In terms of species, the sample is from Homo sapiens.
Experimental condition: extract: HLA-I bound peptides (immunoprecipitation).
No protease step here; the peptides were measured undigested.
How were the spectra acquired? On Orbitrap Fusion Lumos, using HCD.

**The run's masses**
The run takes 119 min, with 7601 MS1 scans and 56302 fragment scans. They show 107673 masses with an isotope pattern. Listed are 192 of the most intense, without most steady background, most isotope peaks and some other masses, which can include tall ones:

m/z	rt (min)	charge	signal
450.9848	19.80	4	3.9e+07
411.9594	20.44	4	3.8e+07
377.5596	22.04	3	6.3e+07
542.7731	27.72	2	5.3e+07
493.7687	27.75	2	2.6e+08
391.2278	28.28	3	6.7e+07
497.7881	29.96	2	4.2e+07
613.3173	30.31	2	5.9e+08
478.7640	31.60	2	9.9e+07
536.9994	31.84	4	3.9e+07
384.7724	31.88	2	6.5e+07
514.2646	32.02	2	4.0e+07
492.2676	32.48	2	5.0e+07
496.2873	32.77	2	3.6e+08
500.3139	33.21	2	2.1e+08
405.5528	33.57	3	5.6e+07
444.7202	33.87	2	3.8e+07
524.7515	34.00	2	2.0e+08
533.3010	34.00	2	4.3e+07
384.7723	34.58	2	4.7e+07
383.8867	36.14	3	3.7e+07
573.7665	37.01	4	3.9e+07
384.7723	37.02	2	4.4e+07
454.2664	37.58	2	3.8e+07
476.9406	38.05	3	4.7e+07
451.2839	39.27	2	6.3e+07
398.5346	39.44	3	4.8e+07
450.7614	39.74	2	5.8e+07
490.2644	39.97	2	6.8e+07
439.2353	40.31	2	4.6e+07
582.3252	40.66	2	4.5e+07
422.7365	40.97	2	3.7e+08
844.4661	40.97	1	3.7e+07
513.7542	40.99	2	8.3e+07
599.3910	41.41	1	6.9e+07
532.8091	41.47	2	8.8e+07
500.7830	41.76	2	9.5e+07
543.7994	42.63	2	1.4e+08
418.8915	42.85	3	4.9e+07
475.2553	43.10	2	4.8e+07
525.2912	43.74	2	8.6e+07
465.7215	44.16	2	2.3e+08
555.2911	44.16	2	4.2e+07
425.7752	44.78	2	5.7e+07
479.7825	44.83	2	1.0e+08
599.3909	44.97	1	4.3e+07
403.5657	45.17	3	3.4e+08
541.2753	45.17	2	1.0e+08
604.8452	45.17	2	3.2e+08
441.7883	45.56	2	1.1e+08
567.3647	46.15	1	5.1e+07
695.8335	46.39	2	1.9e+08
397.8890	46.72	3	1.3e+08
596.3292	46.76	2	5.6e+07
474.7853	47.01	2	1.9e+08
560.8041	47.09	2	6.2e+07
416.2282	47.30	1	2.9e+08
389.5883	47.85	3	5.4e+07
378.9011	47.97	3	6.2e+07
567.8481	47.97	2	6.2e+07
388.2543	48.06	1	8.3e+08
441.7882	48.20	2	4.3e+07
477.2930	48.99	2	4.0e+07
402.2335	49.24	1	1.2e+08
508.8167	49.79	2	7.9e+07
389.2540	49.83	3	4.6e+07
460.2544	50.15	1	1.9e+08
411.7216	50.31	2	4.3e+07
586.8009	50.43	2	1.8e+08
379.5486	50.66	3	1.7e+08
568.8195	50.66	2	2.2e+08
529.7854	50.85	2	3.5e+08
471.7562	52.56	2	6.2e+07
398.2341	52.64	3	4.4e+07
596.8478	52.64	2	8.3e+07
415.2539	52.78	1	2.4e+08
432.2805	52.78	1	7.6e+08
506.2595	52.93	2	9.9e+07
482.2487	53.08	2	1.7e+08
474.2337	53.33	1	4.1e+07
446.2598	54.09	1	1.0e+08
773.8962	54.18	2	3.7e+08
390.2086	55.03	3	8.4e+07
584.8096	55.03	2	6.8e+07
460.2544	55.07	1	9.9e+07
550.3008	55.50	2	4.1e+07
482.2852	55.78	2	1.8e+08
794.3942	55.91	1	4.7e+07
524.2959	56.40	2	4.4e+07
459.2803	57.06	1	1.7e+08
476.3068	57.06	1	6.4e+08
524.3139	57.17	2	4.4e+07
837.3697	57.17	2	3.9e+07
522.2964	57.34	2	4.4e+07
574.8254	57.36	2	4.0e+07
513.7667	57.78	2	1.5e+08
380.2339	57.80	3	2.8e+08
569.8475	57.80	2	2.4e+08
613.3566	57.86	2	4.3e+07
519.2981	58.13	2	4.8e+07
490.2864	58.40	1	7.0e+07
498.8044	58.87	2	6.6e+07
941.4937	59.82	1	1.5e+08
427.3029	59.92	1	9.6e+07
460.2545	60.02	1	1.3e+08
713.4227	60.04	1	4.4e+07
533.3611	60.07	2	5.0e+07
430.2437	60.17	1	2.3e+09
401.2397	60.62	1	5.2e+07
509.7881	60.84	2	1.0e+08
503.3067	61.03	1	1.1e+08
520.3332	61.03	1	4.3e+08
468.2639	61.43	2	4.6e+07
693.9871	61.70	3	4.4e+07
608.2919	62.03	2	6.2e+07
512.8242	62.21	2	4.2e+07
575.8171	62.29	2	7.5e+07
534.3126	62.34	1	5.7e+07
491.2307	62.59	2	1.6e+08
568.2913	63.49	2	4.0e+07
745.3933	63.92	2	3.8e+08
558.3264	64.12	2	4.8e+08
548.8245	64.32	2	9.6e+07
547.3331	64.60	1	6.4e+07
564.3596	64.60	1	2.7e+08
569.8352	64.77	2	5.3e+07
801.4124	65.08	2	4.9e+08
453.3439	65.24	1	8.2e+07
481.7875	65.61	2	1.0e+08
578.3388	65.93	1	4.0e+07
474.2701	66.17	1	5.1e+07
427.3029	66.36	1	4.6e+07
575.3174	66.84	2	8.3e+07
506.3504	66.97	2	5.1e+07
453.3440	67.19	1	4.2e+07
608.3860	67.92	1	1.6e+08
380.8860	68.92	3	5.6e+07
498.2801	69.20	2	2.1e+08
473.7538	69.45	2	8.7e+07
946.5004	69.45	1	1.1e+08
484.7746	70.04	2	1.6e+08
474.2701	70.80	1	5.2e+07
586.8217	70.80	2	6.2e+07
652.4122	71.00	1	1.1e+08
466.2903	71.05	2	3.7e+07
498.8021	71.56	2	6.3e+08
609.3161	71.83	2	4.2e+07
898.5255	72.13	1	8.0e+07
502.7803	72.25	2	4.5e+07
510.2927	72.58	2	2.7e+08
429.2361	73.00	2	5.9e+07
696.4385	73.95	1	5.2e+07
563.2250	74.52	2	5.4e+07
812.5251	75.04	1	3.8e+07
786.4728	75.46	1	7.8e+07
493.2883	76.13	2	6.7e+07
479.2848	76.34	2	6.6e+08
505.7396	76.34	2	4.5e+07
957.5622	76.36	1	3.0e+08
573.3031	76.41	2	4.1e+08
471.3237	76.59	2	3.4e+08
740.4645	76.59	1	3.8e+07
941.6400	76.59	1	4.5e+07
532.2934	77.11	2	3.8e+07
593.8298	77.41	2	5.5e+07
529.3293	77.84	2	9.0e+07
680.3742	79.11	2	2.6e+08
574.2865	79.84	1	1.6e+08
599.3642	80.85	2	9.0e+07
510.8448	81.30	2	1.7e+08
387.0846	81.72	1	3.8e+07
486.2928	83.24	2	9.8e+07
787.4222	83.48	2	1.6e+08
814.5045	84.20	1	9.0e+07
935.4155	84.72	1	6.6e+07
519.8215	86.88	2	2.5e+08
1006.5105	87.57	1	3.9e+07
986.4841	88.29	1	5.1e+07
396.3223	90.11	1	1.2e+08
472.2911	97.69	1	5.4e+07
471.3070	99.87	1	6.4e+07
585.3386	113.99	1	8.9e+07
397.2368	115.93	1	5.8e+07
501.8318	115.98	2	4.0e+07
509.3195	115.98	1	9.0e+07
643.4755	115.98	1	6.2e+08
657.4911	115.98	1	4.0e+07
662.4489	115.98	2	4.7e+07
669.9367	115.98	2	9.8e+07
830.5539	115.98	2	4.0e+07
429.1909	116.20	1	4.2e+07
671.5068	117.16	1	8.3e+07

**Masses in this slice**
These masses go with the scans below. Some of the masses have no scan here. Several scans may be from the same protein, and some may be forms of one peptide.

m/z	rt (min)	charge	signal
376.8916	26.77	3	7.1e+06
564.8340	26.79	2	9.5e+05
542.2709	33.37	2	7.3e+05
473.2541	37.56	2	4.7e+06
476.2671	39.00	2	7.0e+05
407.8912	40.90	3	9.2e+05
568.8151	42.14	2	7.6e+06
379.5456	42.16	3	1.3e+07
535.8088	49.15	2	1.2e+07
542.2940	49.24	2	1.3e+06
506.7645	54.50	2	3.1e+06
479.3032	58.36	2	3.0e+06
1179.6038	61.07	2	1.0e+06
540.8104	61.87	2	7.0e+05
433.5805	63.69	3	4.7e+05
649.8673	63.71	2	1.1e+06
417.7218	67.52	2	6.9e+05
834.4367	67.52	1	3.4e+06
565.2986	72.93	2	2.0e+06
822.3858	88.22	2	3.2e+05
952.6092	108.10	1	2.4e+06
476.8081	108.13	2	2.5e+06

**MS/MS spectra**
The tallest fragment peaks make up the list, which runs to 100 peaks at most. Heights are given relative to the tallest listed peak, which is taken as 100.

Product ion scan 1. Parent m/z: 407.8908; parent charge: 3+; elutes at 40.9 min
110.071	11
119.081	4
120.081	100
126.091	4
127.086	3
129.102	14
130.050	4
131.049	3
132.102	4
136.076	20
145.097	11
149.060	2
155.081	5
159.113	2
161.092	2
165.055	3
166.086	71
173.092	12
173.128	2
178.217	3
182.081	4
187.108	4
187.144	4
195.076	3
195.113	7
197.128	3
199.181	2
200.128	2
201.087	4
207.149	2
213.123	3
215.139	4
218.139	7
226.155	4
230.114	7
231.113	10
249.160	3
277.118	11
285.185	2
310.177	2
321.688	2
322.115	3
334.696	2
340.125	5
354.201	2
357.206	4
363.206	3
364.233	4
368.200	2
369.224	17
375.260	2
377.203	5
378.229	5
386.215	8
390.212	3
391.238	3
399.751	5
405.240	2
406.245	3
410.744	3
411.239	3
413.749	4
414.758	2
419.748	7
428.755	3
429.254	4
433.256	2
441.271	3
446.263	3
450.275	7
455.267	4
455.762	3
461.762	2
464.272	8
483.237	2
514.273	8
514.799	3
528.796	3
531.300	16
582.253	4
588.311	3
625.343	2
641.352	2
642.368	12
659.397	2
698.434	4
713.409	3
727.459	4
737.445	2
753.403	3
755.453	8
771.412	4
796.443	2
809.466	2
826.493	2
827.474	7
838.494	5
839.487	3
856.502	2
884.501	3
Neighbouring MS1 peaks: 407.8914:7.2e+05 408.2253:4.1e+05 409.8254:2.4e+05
Proposed peptide: TQRQKLTAEF 0.99
Protein: Ribosome-binding protein 1 (RRBP1, Q9P2E9)
Assigned peaks: y(1) 166.086 | b(2) 230.114 | b(3) 386.215 | b(4) 514.273 | b(5) 642.368 | b(5)++ 321.688 | b(6) 755.453 | b(6)++ 378.229 | b(7) 856.502 | b(7)++ 428.755 | b(8)++ 464.272 | b(9)++ 528.796 | y(2)-H2O 277.118 | b(3)-H2O 368.200 | b(5)-NH3 625.343 | b(6)-H2O 737.445 | b(6)-H2O++ 369.224 | b(7)-H2O 838.494 | b(7)-H2O++ 419.748 | b(8)-H2O++ 455.267 | b(8)-NH3++ 455.762 | a(6) 727.459 | int. TA-CO 145.097 | int. TA-H2O 155.081 | int. TA 173.092 | int. LT-CO 187.144 | int. LT-H2O 197.128 | int. AE 201.087 | int. LT 215.139 | imm(F) 120.081

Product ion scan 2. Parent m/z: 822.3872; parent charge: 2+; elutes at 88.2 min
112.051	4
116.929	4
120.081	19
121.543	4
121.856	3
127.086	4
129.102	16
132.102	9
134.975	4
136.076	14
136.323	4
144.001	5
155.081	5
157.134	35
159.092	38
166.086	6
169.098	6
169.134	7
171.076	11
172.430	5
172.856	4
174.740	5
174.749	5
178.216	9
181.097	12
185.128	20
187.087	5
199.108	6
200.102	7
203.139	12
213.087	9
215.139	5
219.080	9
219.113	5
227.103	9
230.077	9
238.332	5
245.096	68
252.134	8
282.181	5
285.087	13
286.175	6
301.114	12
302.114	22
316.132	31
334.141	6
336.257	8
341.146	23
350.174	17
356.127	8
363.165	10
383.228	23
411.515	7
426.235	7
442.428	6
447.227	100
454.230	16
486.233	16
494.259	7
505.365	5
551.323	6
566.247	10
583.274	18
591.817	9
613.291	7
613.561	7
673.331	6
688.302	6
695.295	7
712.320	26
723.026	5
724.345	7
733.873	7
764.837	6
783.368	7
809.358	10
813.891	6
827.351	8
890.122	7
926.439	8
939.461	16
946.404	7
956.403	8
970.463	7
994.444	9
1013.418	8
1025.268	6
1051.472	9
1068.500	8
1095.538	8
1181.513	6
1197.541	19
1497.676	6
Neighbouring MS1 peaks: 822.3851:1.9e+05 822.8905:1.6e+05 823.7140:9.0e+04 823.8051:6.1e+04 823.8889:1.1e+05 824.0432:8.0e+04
Proposed peptide: ALWDPENLEEPM[Oxidation]AL 0.99
Protein: Coronin-1B (CORO1B, Q9BR76)
Assigned peaks: y(1) 132.102 | y(2) 203.139 | y(3) 350.174 | y(4) 447.227 | b(2) 185.128 | b(4) 486.233 | b(8) 939.461 | b(9) 1068.500 | b(10) 1197.541 | y(3)-CH4SO 286.175 | y(4)-CH4SO 383.228 | b(9)-NH3 1051.472 | a(2) 157.134 | int. PM[Oxidation]A 316.132 | int. PEN 341.146 | int. PENL 454.230 | int. PENLE 583.274 | imm(W) 159.092

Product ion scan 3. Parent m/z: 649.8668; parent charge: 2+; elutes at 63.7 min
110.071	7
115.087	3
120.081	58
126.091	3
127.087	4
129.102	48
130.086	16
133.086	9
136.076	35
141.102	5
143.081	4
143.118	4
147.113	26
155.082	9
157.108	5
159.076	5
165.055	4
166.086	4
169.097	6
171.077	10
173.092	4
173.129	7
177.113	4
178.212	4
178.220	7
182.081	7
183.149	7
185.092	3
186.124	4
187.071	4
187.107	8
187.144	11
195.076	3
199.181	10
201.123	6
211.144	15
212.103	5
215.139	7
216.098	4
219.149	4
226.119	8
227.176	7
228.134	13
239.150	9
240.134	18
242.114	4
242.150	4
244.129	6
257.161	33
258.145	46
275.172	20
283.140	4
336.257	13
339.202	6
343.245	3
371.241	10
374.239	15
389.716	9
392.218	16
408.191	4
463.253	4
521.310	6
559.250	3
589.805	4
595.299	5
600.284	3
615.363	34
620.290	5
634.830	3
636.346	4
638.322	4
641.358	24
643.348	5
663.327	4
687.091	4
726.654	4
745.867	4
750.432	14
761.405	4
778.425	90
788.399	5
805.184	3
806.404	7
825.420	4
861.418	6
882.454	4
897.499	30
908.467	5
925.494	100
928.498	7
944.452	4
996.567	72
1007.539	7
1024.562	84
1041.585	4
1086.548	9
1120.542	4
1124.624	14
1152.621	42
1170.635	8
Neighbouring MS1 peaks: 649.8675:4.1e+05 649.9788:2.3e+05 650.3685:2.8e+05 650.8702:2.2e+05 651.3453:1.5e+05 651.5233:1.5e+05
Proposed peptide: RTLPFYFVQK 0.99
Protein: Protein mono-ADP-ribosyltransferase PARP12 (PARP12, Q9H0J9)
Assigned peaks: y(1) 147.113 | y(2) 275.172 | y(3) 374.239 | y(4) 521.310 | y(7) 928.498 | y(8) 1041.585 | b(3) 371.241 | b(5) 615.363 | b(6) 778.425 | b(6)++ 389.716 | b(7) 925.494 | b(7)++ 463.253 | b(8) 1024.562 | b(9) 1152.621 | y(1)-H2O 129.102 | y(1)-NH3 130.086 | y(2)-H2O 257.161 | y(2)-NH3 258.145 | y(9)-H2O 1124.624 | b(6)-NH3 761.405 | b(7)-NH3 908.467 | b(8)-NH3 1007.539 | a(3) 343.245 | a(6) 750.432 | a(7) 897.499 | a(8) 996.567 | precursor-NH3++ 641.358 | int. LP-CO 183.149 | int. TL-CO 187.144 | int. LP 211.144 | int. TL 215.139 | int. VQ 228.134 | int. PFY 408.191 | imm(F) 120.081 | imm(Y) 136.076

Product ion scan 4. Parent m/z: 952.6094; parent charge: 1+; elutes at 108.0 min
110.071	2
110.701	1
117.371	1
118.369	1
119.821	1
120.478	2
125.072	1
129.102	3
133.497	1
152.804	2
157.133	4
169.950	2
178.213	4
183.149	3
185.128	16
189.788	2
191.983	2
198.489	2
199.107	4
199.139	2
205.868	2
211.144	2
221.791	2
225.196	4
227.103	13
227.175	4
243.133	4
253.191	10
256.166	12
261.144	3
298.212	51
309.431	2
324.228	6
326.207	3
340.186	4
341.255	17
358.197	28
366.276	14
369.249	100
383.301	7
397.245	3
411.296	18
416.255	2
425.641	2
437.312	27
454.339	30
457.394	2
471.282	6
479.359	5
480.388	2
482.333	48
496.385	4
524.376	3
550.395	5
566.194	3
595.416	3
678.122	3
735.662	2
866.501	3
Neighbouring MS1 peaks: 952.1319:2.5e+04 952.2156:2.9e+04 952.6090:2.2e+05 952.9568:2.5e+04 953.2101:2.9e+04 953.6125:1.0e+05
Proposed peptide: ALLALLPEL 0.99
Protein: Ribosome-binding protein 1 (RRBP1, Q9P2E9)
Assigned peaks: y(2) 261.144 | y(3) 358.197 | y(4) 471.282 | b(2) 185.128 | b(3) 298.212 | b(4) 369.249 | b(5) 482.333 | b(6) 595.416 | y(2)-H2O 243.133 | y(3)-H2O 340.186 | a(2) 157.133 | a(4) 341.255 | a(5) 454.339 | int. LP-CO 183.149 | int. PE-CO 199.107 | int. LP 211.144 | int. PE 227.103 | int. LL 227.175 | int. LLP 324.228 | int. LLAL 411.296

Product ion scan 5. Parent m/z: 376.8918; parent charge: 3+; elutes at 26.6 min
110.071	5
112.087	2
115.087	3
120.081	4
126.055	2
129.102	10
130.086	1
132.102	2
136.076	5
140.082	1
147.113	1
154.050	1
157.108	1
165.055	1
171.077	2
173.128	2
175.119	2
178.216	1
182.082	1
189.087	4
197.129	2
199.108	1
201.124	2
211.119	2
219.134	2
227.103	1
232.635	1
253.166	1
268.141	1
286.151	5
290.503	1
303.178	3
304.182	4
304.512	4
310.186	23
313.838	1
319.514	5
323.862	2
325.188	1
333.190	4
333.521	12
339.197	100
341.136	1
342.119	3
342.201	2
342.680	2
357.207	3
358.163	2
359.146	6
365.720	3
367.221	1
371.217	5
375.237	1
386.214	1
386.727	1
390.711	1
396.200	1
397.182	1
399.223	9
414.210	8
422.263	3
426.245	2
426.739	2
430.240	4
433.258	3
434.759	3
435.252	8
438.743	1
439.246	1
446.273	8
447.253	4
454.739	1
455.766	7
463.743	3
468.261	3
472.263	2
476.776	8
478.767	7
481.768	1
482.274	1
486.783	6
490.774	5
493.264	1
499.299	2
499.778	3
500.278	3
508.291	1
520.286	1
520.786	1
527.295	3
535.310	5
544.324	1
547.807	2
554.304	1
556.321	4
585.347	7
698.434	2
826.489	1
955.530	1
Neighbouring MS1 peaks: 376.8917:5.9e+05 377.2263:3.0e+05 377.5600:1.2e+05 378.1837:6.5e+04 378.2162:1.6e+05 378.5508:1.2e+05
Proposed peptide: REQLRARSL 0.99
Protein: MIF4G domain-containing protein (MIF4GD, A9UHW6)
Assigned peaks: y(1) 132.102 | y(2) 219.134 | y(3) 375.237 | y(4) 446.273 | y(7)++ 422.263 | y(8)++ 486.783 | b(2) 286.151 | b(3) 414.210 | b(4) 527.295 | b(5)++ 342.201 | b(7)++ 455.766 | y(2)-H2O 201.124 | y(5)-NH3 585.347 | y(6)-NH3 698.434 | y(7)-NH3 826.489 | y(8)-NH3 955.530 | b(2)-H2O 268.141 | b(3)-H2O 396.200 | b(3)-NH3 397.182 | b(7)-NH3++ 447.253 | b(8)-NH3++ 490.774 | a(3) 386.214 | a(4) 499.299 | precursor-NH3+++ 371.217 | imm(R-NH3) 112.087

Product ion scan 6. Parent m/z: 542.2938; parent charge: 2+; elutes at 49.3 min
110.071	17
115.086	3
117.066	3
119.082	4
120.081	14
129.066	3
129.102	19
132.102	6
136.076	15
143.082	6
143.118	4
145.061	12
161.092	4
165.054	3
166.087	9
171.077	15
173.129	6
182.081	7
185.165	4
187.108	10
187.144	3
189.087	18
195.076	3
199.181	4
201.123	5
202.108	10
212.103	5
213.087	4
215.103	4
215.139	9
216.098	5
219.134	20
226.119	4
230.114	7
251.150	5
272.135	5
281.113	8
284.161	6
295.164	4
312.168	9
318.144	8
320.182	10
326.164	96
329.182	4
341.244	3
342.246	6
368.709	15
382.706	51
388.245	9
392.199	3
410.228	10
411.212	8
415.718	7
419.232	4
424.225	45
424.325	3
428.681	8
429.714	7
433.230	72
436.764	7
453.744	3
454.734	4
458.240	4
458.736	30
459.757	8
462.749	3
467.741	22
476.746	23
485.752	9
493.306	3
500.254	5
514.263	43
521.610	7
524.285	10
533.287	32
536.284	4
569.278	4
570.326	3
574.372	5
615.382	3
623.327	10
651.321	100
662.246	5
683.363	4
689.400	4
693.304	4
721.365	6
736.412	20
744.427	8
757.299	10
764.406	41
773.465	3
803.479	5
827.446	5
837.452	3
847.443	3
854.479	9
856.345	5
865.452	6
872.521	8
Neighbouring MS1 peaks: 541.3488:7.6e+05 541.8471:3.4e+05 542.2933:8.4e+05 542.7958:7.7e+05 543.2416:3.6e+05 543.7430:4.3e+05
Proposed peptide: RDIEHLTSL 0.99
Protein: Autotaxin (ENPP2, Q13822)
Assigned peaks: y(1) 132.102 | y(2) 219.134 | y(3) 320.182 | y(5) 570.326 | b(2) 272.135 | b(4) 514.263 | b(5) 651.321 | b(5)++ 326.164 | b(6) 764.406 | b(6)++ 382.706 | b(7) 865.452 | b(7)++ 433.230 | b(8)++ 476.746 | y(2)-H2O 201.123 | b(7)-H2O 847.443 | b(7)-H2O++ 424.225 | b(8)-H2O++ 467.741 | a(5) 623.327 | a(6) 736.412 | a(7) 837.452 | precursor-H2O++ 533.287 | int. TS-CO 161.092 | int. TS-H2O 171.077 | int. LT-CO 187.144 | int. TS 189.087 | int. LT 215.139 | int. HL 251.150 | imm(H) 110.071

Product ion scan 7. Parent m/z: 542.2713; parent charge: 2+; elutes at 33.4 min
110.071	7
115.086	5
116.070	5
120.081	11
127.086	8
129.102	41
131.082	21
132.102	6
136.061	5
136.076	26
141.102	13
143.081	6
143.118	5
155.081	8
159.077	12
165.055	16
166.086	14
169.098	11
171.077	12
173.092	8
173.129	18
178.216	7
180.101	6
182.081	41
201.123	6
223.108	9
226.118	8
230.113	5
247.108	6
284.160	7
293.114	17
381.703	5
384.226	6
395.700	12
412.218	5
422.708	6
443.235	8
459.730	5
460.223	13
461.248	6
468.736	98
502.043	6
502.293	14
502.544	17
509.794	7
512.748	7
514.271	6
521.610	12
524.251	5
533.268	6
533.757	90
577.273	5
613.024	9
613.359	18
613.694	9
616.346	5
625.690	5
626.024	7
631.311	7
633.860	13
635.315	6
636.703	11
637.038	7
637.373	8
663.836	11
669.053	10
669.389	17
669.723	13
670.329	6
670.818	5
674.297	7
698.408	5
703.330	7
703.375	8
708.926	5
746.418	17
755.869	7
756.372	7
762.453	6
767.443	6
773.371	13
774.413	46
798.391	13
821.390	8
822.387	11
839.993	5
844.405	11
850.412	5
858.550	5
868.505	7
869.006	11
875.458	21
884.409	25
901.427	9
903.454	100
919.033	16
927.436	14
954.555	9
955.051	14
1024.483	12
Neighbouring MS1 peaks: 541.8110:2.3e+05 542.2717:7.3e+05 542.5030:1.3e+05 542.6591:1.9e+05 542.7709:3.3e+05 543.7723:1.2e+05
Proposed peptide: REQYGRAGF 0.99
Protein: Transcription factor GATA-4 (GATA4, P43694)
Assigned peaks: y(1) 166.086 | y(2) 223.108 | y(6) 670.329 | y(7) 798.391 | y(8) 927.436 | b(4) 577.273 | b(6)++ 395.700 | b(8)++ 459.730 | b(6)-NH3 773.371 | b(7)-NH3 844.405 | b(7)-NH3++ 422.708 | b(8)-NH3 901.427 | precursor-H2O++ 533.268 | precursor-NH3++ 533.757 | imm(F) 120.081 | imm(Y) 136.076
Likely interfering peptide: SLARTSSAEY/2 at m/z 542.77, with y(1) 182.081 | b(2) 201.123 | b(6) 616.346 | b(7) 703.375 | b(8) 774.413 | y(8) 884.409 | b(9) 903.454

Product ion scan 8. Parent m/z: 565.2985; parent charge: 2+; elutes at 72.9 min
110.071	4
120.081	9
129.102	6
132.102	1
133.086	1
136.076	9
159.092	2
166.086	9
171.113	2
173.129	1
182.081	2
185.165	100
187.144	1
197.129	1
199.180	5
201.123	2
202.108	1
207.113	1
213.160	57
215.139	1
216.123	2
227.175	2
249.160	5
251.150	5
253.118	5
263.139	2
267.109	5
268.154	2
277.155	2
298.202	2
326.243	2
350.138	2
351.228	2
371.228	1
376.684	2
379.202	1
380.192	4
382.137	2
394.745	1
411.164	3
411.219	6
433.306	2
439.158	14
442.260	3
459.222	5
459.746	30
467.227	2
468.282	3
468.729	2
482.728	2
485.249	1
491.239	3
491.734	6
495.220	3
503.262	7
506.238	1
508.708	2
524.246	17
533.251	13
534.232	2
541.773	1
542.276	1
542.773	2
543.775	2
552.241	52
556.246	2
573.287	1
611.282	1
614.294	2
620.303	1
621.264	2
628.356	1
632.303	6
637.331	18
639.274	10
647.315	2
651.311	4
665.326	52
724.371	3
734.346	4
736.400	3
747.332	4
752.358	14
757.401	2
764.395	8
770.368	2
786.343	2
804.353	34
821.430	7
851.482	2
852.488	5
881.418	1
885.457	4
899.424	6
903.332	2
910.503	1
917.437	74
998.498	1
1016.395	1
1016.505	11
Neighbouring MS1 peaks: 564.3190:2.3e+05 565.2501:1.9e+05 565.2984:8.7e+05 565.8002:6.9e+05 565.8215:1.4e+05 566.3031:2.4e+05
Proposed peptide: IVIGDEHISF 0.99
Protein: Protein mago nashi homolog 2 (MAGOHB, Q96A72) (or a close relative)
Assigned peaks: y(1) 166.086 | y(2) 253.118 | y(4) 503.262 | y(5) 632.303 | y(6) 747.332 | y(7) 804.353 | y(8) 917.437 | y(8)++ 459.222 | y(9) 1016.505 | b(2) 213.160 | b(3) 326.243 | b(7) 764.395 | y(4)-H2O 485.249 | y(5)-H2O 614.294 | y(7)-H2O 786.343 | y(8)-H2O 899.424 | y(9)-H2O 998.498 | a(2) 185.165 | a(7) 736.400 | int. IG 171.113 | int. IS-CO 173.129 | int. IS 201.123 | int. HI 251.150 | int. EH 267.109 | int. EHI 380.192 | int. DEH 382.137 | int. GDEH 439.158 | int. EHIS 467.227 | int. DEHI 495.220 | imm(H) 110.071 | imm(F) 120.081

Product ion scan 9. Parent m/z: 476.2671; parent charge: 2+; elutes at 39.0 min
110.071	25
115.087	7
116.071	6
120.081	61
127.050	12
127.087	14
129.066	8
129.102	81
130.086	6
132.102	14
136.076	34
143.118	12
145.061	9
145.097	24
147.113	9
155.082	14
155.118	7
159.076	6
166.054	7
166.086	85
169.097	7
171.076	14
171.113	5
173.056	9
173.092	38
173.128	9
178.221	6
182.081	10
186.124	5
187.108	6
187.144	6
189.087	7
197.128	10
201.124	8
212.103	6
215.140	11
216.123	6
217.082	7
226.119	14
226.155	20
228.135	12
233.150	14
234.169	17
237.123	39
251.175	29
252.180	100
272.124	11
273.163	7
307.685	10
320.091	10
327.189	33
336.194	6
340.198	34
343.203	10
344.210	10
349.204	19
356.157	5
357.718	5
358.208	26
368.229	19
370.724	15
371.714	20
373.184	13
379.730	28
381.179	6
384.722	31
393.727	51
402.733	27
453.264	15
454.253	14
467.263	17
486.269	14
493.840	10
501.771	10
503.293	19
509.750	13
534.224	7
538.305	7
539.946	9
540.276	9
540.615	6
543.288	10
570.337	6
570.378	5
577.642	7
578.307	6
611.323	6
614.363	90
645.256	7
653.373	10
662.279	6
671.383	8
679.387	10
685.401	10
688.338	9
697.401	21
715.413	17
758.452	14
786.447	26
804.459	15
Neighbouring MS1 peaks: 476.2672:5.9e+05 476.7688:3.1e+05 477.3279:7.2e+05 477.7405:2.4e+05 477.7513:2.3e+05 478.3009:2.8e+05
Proposed peptide: TDRLKTAF 0.99
Protein: E3 ubiquitin-protein ligase DZIP3 (DZIP3, Q86Y13)
Assigned peaks: y(1) 166.086 | y(2) 237.123 | y(6)++ 368.229 | b(2) 217.082 | b(3) 373.184 | b(4) 486.269 | b(5) 614.363 | b(5)++ 307.685 | b(6) 715.413 | b(6)++ 358.208 | b(7) 786.447 | b(7)++ 393.727 | b(3)-NH3 356.157 | b(6)-H2O 697.401 | b(6)-H2O++ 349.204 | b(7)-H2O++ 384.722 | a(2) 189.087 | a(7) 758.452 | precursor-H2O++ 467.263 | imm(F) 120.081

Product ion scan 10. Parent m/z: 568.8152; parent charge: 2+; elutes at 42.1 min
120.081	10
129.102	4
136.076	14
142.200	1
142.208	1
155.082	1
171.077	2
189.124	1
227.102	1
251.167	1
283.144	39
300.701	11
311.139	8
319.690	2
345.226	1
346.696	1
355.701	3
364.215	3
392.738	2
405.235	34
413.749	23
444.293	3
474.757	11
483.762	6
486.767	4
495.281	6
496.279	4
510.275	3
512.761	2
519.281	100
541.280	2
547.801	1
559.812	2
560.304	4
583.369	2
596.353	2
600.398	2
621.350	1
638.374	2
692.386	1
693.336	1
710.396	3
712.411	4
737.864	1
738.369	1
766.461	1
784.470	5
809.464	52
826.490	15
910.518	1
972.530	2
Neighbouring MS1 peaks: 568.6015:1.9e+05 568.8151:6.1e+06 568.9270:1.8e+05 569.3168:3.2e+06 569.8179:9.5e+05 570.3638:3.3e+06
Proposed peptide: FYPERVRAV 0.99
Protein: Bifunctional epoxide hydrolase 2 (EPHX2, P34913)
Assigned peaks: y(2) 189.124 | y(3) 345.226 | y(4) 444.293 | y(5) 600.398 | y(5)++ 300.701 | y(7) 826.490 | y(7)++ 413.749 | y(8)++ 495.281 | b(2) 311.139 | b(5) 693.336 | b(7)++ 474.757 | b(8)++ 510.275 | y(5)-NH3 583.369 | y(6)-NH3 712.411 | y(7)-NH3 809.464 | y(7)-NH3++ 405.235 | y(8)-NH3 972.530 | y(8)-NH3++ 486.767 | a(2) 283.144 | precursor-H2O++ 559.812 | precursor-NH3++ 560.304 | int. PE 227.102 | int. PERVR 638.374 | imm(F) 120.081 | imm(Y) 136.076

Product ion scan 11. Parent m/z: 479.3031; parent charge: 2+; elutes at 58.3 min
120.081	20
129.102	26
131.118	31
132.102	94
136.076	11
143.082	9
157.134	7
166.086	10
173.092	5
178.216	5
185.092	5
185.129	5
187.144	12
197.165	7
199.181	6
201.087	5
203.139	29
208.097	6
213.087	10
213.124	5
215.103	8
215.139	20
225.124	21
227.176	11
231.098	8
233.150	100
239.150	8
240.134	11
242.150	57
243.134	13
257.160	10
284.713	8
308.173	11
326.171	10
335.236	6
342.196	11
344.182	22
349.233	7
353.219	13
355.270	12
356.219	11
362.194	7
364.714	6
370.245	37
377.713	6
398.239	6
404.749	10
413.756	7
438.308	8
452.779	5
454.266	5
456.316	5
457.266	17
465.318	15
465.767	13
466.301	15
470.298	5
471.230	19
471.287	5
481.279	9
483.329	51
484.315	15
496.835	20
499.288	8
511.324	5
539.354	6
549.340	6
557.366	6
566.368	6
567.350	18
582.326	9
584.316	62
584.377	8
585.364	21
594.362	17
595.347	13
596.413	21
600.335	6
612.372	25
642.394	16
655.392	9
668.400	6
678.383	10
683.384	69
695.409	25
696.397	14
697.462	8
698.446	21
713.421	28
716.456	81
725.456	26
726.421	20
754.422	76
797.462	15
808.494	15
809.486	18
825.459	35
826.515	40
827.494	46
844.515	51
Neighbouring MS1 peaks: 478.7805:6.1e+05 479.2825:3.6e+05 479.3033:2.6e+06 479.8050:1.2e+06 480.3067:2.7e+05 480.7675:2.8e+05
Proposed peptide: IQKIIETL 0.98
Protein: Prefoldin subunit 2 (PFDN2, Q9UHV9)
Assigned peaks: y(1) 132.102 | y(2) 233.150 | y(3) 362.194 | y(6) 716.456 | y(7) 844.515 | b(2) 242.150 | b(3) 370.245 | b(4) 483.329 | b(5) 596.413 | b(6) 725.456 | b(7)++ 413.756 | y(2)-H2O 215.139 | y(3)-H2O 344.182 | y(4)-H2O 457.266 | y(6)-H2O 698.446 | y(7)-NH3 827.494 | b(2)-NH3 225.124 | b(3)-NH3 353.219 | b(4)-H2O 465.318 | b(4)-NH3 466.301 | b(7)-H2O 808.494 | b(7)-H2O++ 404.749 | a(6) 697.462 | precursor-H2O++ 470.298 | int. II-CO 199.181 | int. ET-H2O 213.087 | int. II 227.176 | int. ET 231.098 | int. IE 243.134 | int. QK 257.160 | int. KII 355.270 | int. IIE 356.219 | int. KIIE 484.315
Likely interfering peptide: RQADIVAAL/2 at m/z 478.78, with y(2) 203.139 | b(4) 471.230 | b(5) 584.316 | b(6) 683.384 | b(7) 754.422 | b(8) 825.459

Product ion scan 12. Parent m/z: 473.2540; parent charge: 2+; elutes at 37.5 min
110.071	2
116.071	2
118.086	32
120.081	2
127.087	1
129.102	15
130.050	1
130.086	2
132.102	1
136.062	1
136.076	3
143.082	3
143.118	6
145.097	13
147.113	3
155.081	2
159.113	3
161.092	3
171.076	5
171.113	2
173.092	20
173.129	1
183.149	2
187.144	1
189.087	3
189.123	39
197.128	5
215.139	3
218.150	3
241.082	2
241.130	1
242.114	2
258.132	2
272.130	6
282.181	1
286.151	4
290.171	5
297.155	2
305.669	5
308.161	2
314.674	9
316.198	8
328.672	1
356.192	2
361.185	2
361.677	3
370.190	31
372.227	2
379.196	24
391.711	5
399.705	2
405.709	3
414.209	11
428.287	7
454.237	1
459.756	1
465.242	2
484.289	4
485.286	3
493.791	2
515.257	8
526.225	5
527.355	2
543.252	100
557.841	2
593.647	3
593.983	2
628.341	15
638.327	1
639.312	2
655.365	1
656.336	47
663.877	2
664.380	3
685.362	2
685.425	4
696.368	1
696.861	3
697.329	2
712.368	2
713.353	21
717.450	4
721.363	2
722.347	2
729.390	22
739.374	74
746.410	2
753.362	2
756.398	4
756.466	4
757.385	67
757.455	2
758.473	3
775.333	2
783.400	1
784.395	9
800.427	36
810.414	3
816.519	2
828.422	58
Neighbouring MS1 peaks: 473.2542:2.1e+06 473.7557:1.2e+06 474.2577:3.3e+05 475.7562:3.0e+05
Proposed peptide: REQEITAV 0.99
Protein: Ribosome-binding protein 1 (RRBP1, Q9P2E9)
Assigned peaks: y(1) 118.086 | y(2) 189.123 | y(3) 290.171 | b(2) 286.151 | b(3) 414.209 | b(4) 543.252 | b(4)++ 272.130 | b(5) 656.336 | b(5)++ 328.672 | b(6) 757.385 | b(6)++ 379.196 | b(7) 828.422 | y(2)-H2O 171.113 | b(4)-NH3 526.225 | b(5)-H2O 638.327 | b(5)-NH3 639.312 | b(6)-H2O 739.374 | b(6)-H2O++ 370.190 | b(7)-H2O 810.414 | b(7)-H2O++ 405.709 | a(4) 515.257 | a(5) 628.341 | a(6) 729.390 | a(7) 800.427 | int. TA-CO 145.097 | int. TA-H2O 155.081 | int. TA 173.092 | int. IT-CO 187.144 | int. IT-H2O 197.128 | int. IT 215.139
Likely interfering peptide: STASAVPLAK/2 at m/z 472.77, with y(1) 147.113 | b(2) 189.087 | y(2) 218.150 | y(4) 428.287 | y(5) 527.355 | y(7) 685.425 | y(8) 756.466

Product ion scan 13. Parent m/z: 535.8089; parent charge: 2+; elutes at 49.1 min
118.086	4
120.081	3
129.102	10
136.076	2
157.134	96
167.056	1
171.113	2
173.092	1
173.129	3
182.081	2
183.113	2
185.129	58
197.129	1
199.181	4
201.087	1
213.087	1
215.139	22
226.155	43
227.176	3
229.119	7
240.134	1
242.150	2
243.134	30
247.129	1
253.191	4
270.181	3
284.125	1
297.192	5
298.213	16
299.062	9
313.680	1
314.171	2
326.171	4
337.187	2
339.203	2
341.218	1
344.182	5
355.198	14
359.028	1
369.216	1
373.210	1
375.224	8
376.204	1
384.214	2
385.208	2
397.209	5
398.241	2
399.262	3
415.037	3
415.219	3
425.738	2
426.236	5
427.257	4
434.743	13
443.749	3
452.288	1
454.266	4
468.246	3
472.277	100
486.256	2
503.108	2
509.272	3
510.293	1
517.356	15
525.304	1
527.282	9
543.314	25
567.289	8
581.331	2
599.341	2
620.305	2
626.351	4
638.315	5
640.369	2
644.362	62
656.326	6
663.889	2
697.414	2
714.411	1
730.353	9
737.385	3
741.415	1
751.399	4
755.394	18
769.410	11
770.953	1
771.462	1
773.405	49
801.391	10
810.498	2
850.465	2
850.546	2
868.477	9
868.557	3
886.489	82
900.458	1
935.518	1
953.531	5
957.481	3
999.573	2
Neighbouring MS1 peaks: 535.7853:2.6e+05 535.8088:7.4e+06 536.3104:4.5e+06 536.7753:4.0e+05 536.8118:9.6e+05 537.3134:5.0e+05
Proposed peptide: AILETAPKEV 0.99
Protein: Ribosome-binding protein 1 (RRBP1, Q9P2E9)
Assigned peaks: y(1) 118.086 | y(2) 247.129 | y(3) 375.224 | y(4) 472.277 | y(5) 543.314 | y(6) 644.362 | y(7) 773.405 | y(8) 886.489 | y(8)++ 443.749 | y(9) 999.573 | b(2) 185.129 | b(3) 298.213 | b(4) 427.257 | b(6) 599.341 | b(9) 953.531 | y(2)-H2O 229.119 | y(4)-H2O 454.266 | y(5)-H2O 525.304 | y(6)-H2O 626.351 | y(6)-H2O++ 313.680 | y(6)-NH3++ 314.171 | y(7)-H2O 755.394 | y(8)-H2O 868.477 | y(8)-H2O++ 434.743 | b(5)-H2O 510.293 | b(6)-H2O 581.331 | b(9)-H2O 935.518 | a(2) 157.134 | a(4) 399.262 | int. TA 173.092 | int. IL-CO 199.181 | int. LE-CO 215.139 | int. PK 226.155 | int. IL 227.176 | int. LE 243.134 | int. APK 297.192 | int. LET-H2O 326.171 | int. PKE-H2O 337.187 | int. LET 344.182 | int. PKE 355.198 | int. TAPK 398.241 | int. LETA 415.219 | int. APKE 426.236

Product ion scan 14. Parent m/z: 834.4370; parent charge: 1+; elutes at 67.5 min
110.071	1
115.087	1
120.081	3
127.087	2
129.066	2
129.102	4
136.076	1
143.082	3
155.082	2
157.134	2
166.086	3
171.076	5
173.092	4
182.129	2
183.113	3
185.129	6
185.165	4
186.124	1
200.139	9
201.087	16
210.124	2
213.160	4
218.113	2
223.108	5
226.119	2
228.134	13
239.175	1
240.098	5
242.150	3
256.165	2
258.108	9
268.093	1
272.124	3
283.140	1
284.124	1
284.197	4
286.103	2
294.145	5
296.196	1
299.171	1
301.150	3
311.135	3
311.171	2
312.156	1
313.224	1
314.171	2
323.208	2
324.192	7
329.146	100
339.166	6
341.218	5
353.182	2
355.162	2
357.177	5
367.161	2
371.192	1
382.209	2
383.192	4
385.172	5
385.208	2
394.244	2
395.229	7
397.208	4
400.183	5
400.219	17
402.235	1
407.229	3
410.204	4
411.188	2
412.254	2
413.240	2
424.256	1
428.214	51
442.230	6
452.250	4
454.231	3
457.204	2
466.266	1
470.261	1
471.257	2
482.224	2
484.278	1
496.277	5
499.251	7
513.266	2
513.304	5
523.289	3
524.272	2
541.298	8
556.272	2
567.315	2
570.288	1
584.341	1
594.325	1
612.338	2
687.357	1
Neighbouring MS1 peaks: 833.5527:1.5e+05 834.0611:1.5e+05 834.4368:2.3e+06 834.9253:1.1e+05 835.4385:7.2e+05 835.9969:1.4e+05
Proposed peptide: AEQVIAGF 0.99
Protein: Prefoldin subunit 2 (PFDN2, Q9UHV9)
Assigned peaks: y(1) 166.086 | y(2) 223.108 | y(3) 294.145 | y(4) 407.229 | b(2) 201.087 | b(3) 329.146 | b(4) 428.214 | b(5) 541.298 | b(6) 612.338 | b(4)-H2O 410.204 | b(4)-NH3 411.188 | b(5)-H2O 523.289 | b(5)-NH3 524.272 | b(6)-H2O 594.325 | a(2) 173.092 | a(3) 301.150 | a(4) 400.219 | a(5) 513.304 | a(6) 584.341 | int. AG 129.066 | int. IA-CO 157.134 | int. IA 185.129 | int. VI-CO 185.165 | int. QV-CO 200.139 | int. VI 213.160 | int. QV 228.134 | int. EQ-H2O 240.098 | int. IAG 242.150 | int. EQ 258.108 | int. VIA 284.197 | int. EQV-H2O 339.166 | int. QVI 341.218 | int. EQV 357.177 | int. QVIA 412.254 | int. EQVI 470.261 | imm(F) 120.081

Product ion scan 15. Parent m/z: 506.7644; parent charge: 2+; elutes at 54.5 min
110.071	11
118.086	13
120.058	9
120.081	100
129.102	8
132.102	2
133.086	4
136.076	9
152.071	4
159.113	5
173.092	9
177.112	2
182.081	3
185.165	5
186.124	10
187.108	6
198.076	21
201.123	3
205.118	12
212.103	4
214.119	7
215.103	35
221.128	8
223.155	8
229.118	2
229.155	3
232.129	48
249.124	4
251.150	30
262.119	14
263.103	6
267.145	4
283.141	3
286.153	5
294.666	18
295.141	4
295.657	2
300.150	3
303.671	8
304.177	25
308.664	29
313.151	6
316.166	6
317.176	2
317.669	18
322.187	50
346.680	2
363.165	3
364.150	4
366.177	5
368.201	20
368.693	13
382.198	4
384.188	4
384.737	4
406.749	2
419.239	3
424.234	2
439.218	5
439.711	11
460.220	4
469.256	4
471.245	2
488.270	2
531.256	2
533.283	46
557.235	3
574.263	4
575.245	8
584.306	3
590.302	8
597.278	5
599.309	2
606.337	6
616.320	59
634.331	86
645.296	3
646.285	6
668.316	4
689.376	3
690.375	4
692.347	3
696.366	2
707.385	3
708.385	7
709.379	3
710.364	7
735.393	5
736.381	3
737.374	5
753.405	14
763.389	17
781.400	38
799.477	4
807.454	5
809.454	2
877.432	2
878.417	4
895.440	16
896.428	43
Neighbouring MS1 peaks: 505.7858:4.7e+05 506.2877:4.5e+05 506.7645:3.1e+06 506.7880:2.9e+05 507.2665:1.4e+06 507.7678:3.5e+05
Proposed peptide: HLAPNTFNV 0.99
Protein: T-box transcription factor TBX15 (TBX15, Q96SF7)
Assigned peaks: y(1) 118.086 | y(2) 232.129 | b(2) 251.150 | b(3) 322.187 | b(4) 419.239 | b(5) 533.283 | b(5)++ 267.145 | b(6) 634.331 | b(6)++ 317.669 | b(7) 781.400 | b(8) 895.440 | y(2)-H2O 214.119 | y(2)-NH3 215.103 | b(3)-H2O 304.177 | b(6)-H2O 616.320 | b(6)-H2O++ 308.664 | b(7)-H2O 763.389 | b(7)-H2O++ 382.198 | b(8)-H2O 877.432 | b(8)-NH3 878.417 | b(8)-H2O++ 439.218 | b(8)-NH3++ 439.711 | a(2) 223.155 | a(6) 606.337 | a(7) 753.405 | int. PN 212.103 | int. TF-CO 221.128 | int. TF 249.124 | int. FN 262.119 | int. APN 283.141 | int. PNT-H2O 295.141 | int. PNT 313.151 | int. NTF 363.165 | int. APNT 384.188 | int. PNTF 460.220 | int. PNTFN 574.263 | imm(H) 110.071 | imm(F) 120.081

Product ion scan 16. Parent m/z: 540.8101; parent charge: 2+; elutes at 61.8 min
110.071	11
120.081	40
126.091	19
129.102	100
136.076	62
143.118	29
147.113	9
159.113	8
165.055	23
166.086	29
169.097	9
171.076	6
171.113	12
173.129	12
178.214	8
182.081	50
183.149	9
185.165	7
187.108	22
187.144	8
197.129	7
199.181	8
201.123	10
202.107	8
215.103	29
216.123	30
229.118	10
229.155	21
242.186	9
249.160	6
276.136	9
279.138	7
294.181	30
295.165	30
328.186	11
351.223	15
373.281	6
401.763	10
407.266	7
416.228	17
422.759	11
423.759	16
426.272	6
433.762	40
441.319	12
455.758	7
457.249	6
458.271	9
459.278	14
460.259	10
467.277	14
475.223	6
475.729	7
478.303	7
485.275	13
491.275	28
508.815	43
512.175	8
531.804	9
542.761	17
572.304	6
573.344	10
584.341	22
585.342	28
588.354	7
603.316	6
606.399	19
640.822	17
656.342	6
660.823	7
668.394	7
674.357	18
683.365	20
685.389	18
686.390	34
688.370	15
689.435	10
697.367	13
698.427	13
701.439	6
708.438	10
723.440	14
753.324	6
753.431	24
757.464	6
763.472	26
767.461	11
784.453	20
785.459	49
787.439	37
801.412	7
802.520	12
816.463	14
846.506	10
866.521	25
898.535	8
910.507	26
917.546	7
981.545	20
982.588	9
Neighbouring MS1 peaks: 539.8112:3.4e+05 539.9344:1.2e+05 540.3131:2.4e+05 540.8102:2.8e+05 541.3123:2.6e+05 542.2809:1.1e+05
Proposed peptide: VDLM[Oxidation]KALKF 0.99
Protein: Serine hydrolase BPHL (BPHL, Q86WA6)
Assigned peaks: y(1) 166.086 | y(2) 294.181 | y(3) 407.266 | y(4) 478.303 | y(5) 606.399 | y(6) 753.431 | y(7) 866.521 | y(7)++ 433.762 | y(8) 981.545 | y(8)++ 491.275 | b(2) 215.103 | b(3) 328.186 | b(4) 475.223 | b(5) 603.316 | b(6) 674.357 | b(7) 787.439 | b(8)++ 458.271 | y(6)-CH4SO 689.435 | y(7)-CH4SO 802.520 | y(7)-CH4SO++ 401.763 | y(8)-CH4SO 917.546 | y(8)-CH4SO++ 459.278 | b(6)-H2O 656.342 | b(7)-CH4SO 723.440 | a(2) 187.108 | precursor-CH4SO++ 508.815 | precursor-H2O++ 531.804 | int. KALK 441.319 | int. LM[Oxidation]KA 460.259 | imm(F) 120.081

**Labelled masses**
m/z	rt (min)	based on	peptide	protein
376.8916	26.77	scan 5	REQLRARSL	MIF4GD
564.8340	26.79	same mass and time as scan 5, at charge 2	REQLRARSL	MIF4GD
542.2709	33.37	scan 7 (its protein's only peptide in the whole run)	REQYGRAGF	GATA4 (rests on one peptide)
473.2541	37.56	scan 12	REQEITAV	RRBP1
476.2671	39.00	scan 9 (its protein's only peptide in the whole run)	TDRLKTAF	DZIP3 (rests on one peptide)
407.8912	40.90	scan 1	TQRQKLTAEF	RRBP1
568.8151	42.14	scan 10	FYPERVRAV	EPHX2
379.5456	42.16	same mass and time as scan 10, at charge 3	FYPERVRAV	EPHX2
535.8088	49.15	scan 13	AILETAPKEV	RRBP1
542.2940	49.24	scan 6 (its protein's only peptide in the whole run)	RDIEHLTSL	ENPP2 (rests on one peptide)
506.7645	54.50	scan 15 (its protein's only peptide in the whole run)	HLAPNTFNV	TBX15 (rests on one peptide)
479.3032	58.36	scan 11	IQKIIETL	PFDN2
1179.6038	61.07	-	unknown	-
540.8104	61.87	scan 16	VDLM[Oxidation]KALKF	BPHL
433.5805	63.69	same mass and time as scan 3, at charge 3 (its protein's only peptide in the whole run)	RTLPFYFVQK	PARP12 (rests on one peptide)
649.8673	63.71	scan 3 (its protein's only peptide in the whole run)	RTLPFYFVQK	PARP12 (rests on one peptide)
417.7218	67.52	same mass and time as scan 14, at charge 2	AEQVIAGF	PFDN2
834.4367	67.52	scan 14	AEQVIAGF	PFDN2
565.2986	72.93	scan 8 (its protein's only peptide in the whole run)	IVIGDEHISF	MAGOHB (or a close relative) (rests on one peptide)
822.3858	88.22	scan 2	ALWDPENLEEPM[Oxidation]AL	CORO1B
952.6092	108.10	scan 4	ALLALLPEL	RRBP1
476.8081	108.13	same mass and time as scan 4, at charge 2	ALLALLPEL	RRBP1

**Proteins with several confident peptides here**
- Scans 1, 4, 12 and 13: 4 peptides of Ribosome-binding protein 1 (RRBP1, Q9P2E9). These scans cover residues 168-177, 751-758, 1066-1074 and 1306-1315 of its 1410 residues.
- Scans 11 and 14: 2 peptides of Prefoldin subunit 2 (PFDN2, Q9UHV9). These scans cover residues 23-30 and 97-104 of its 154 residues.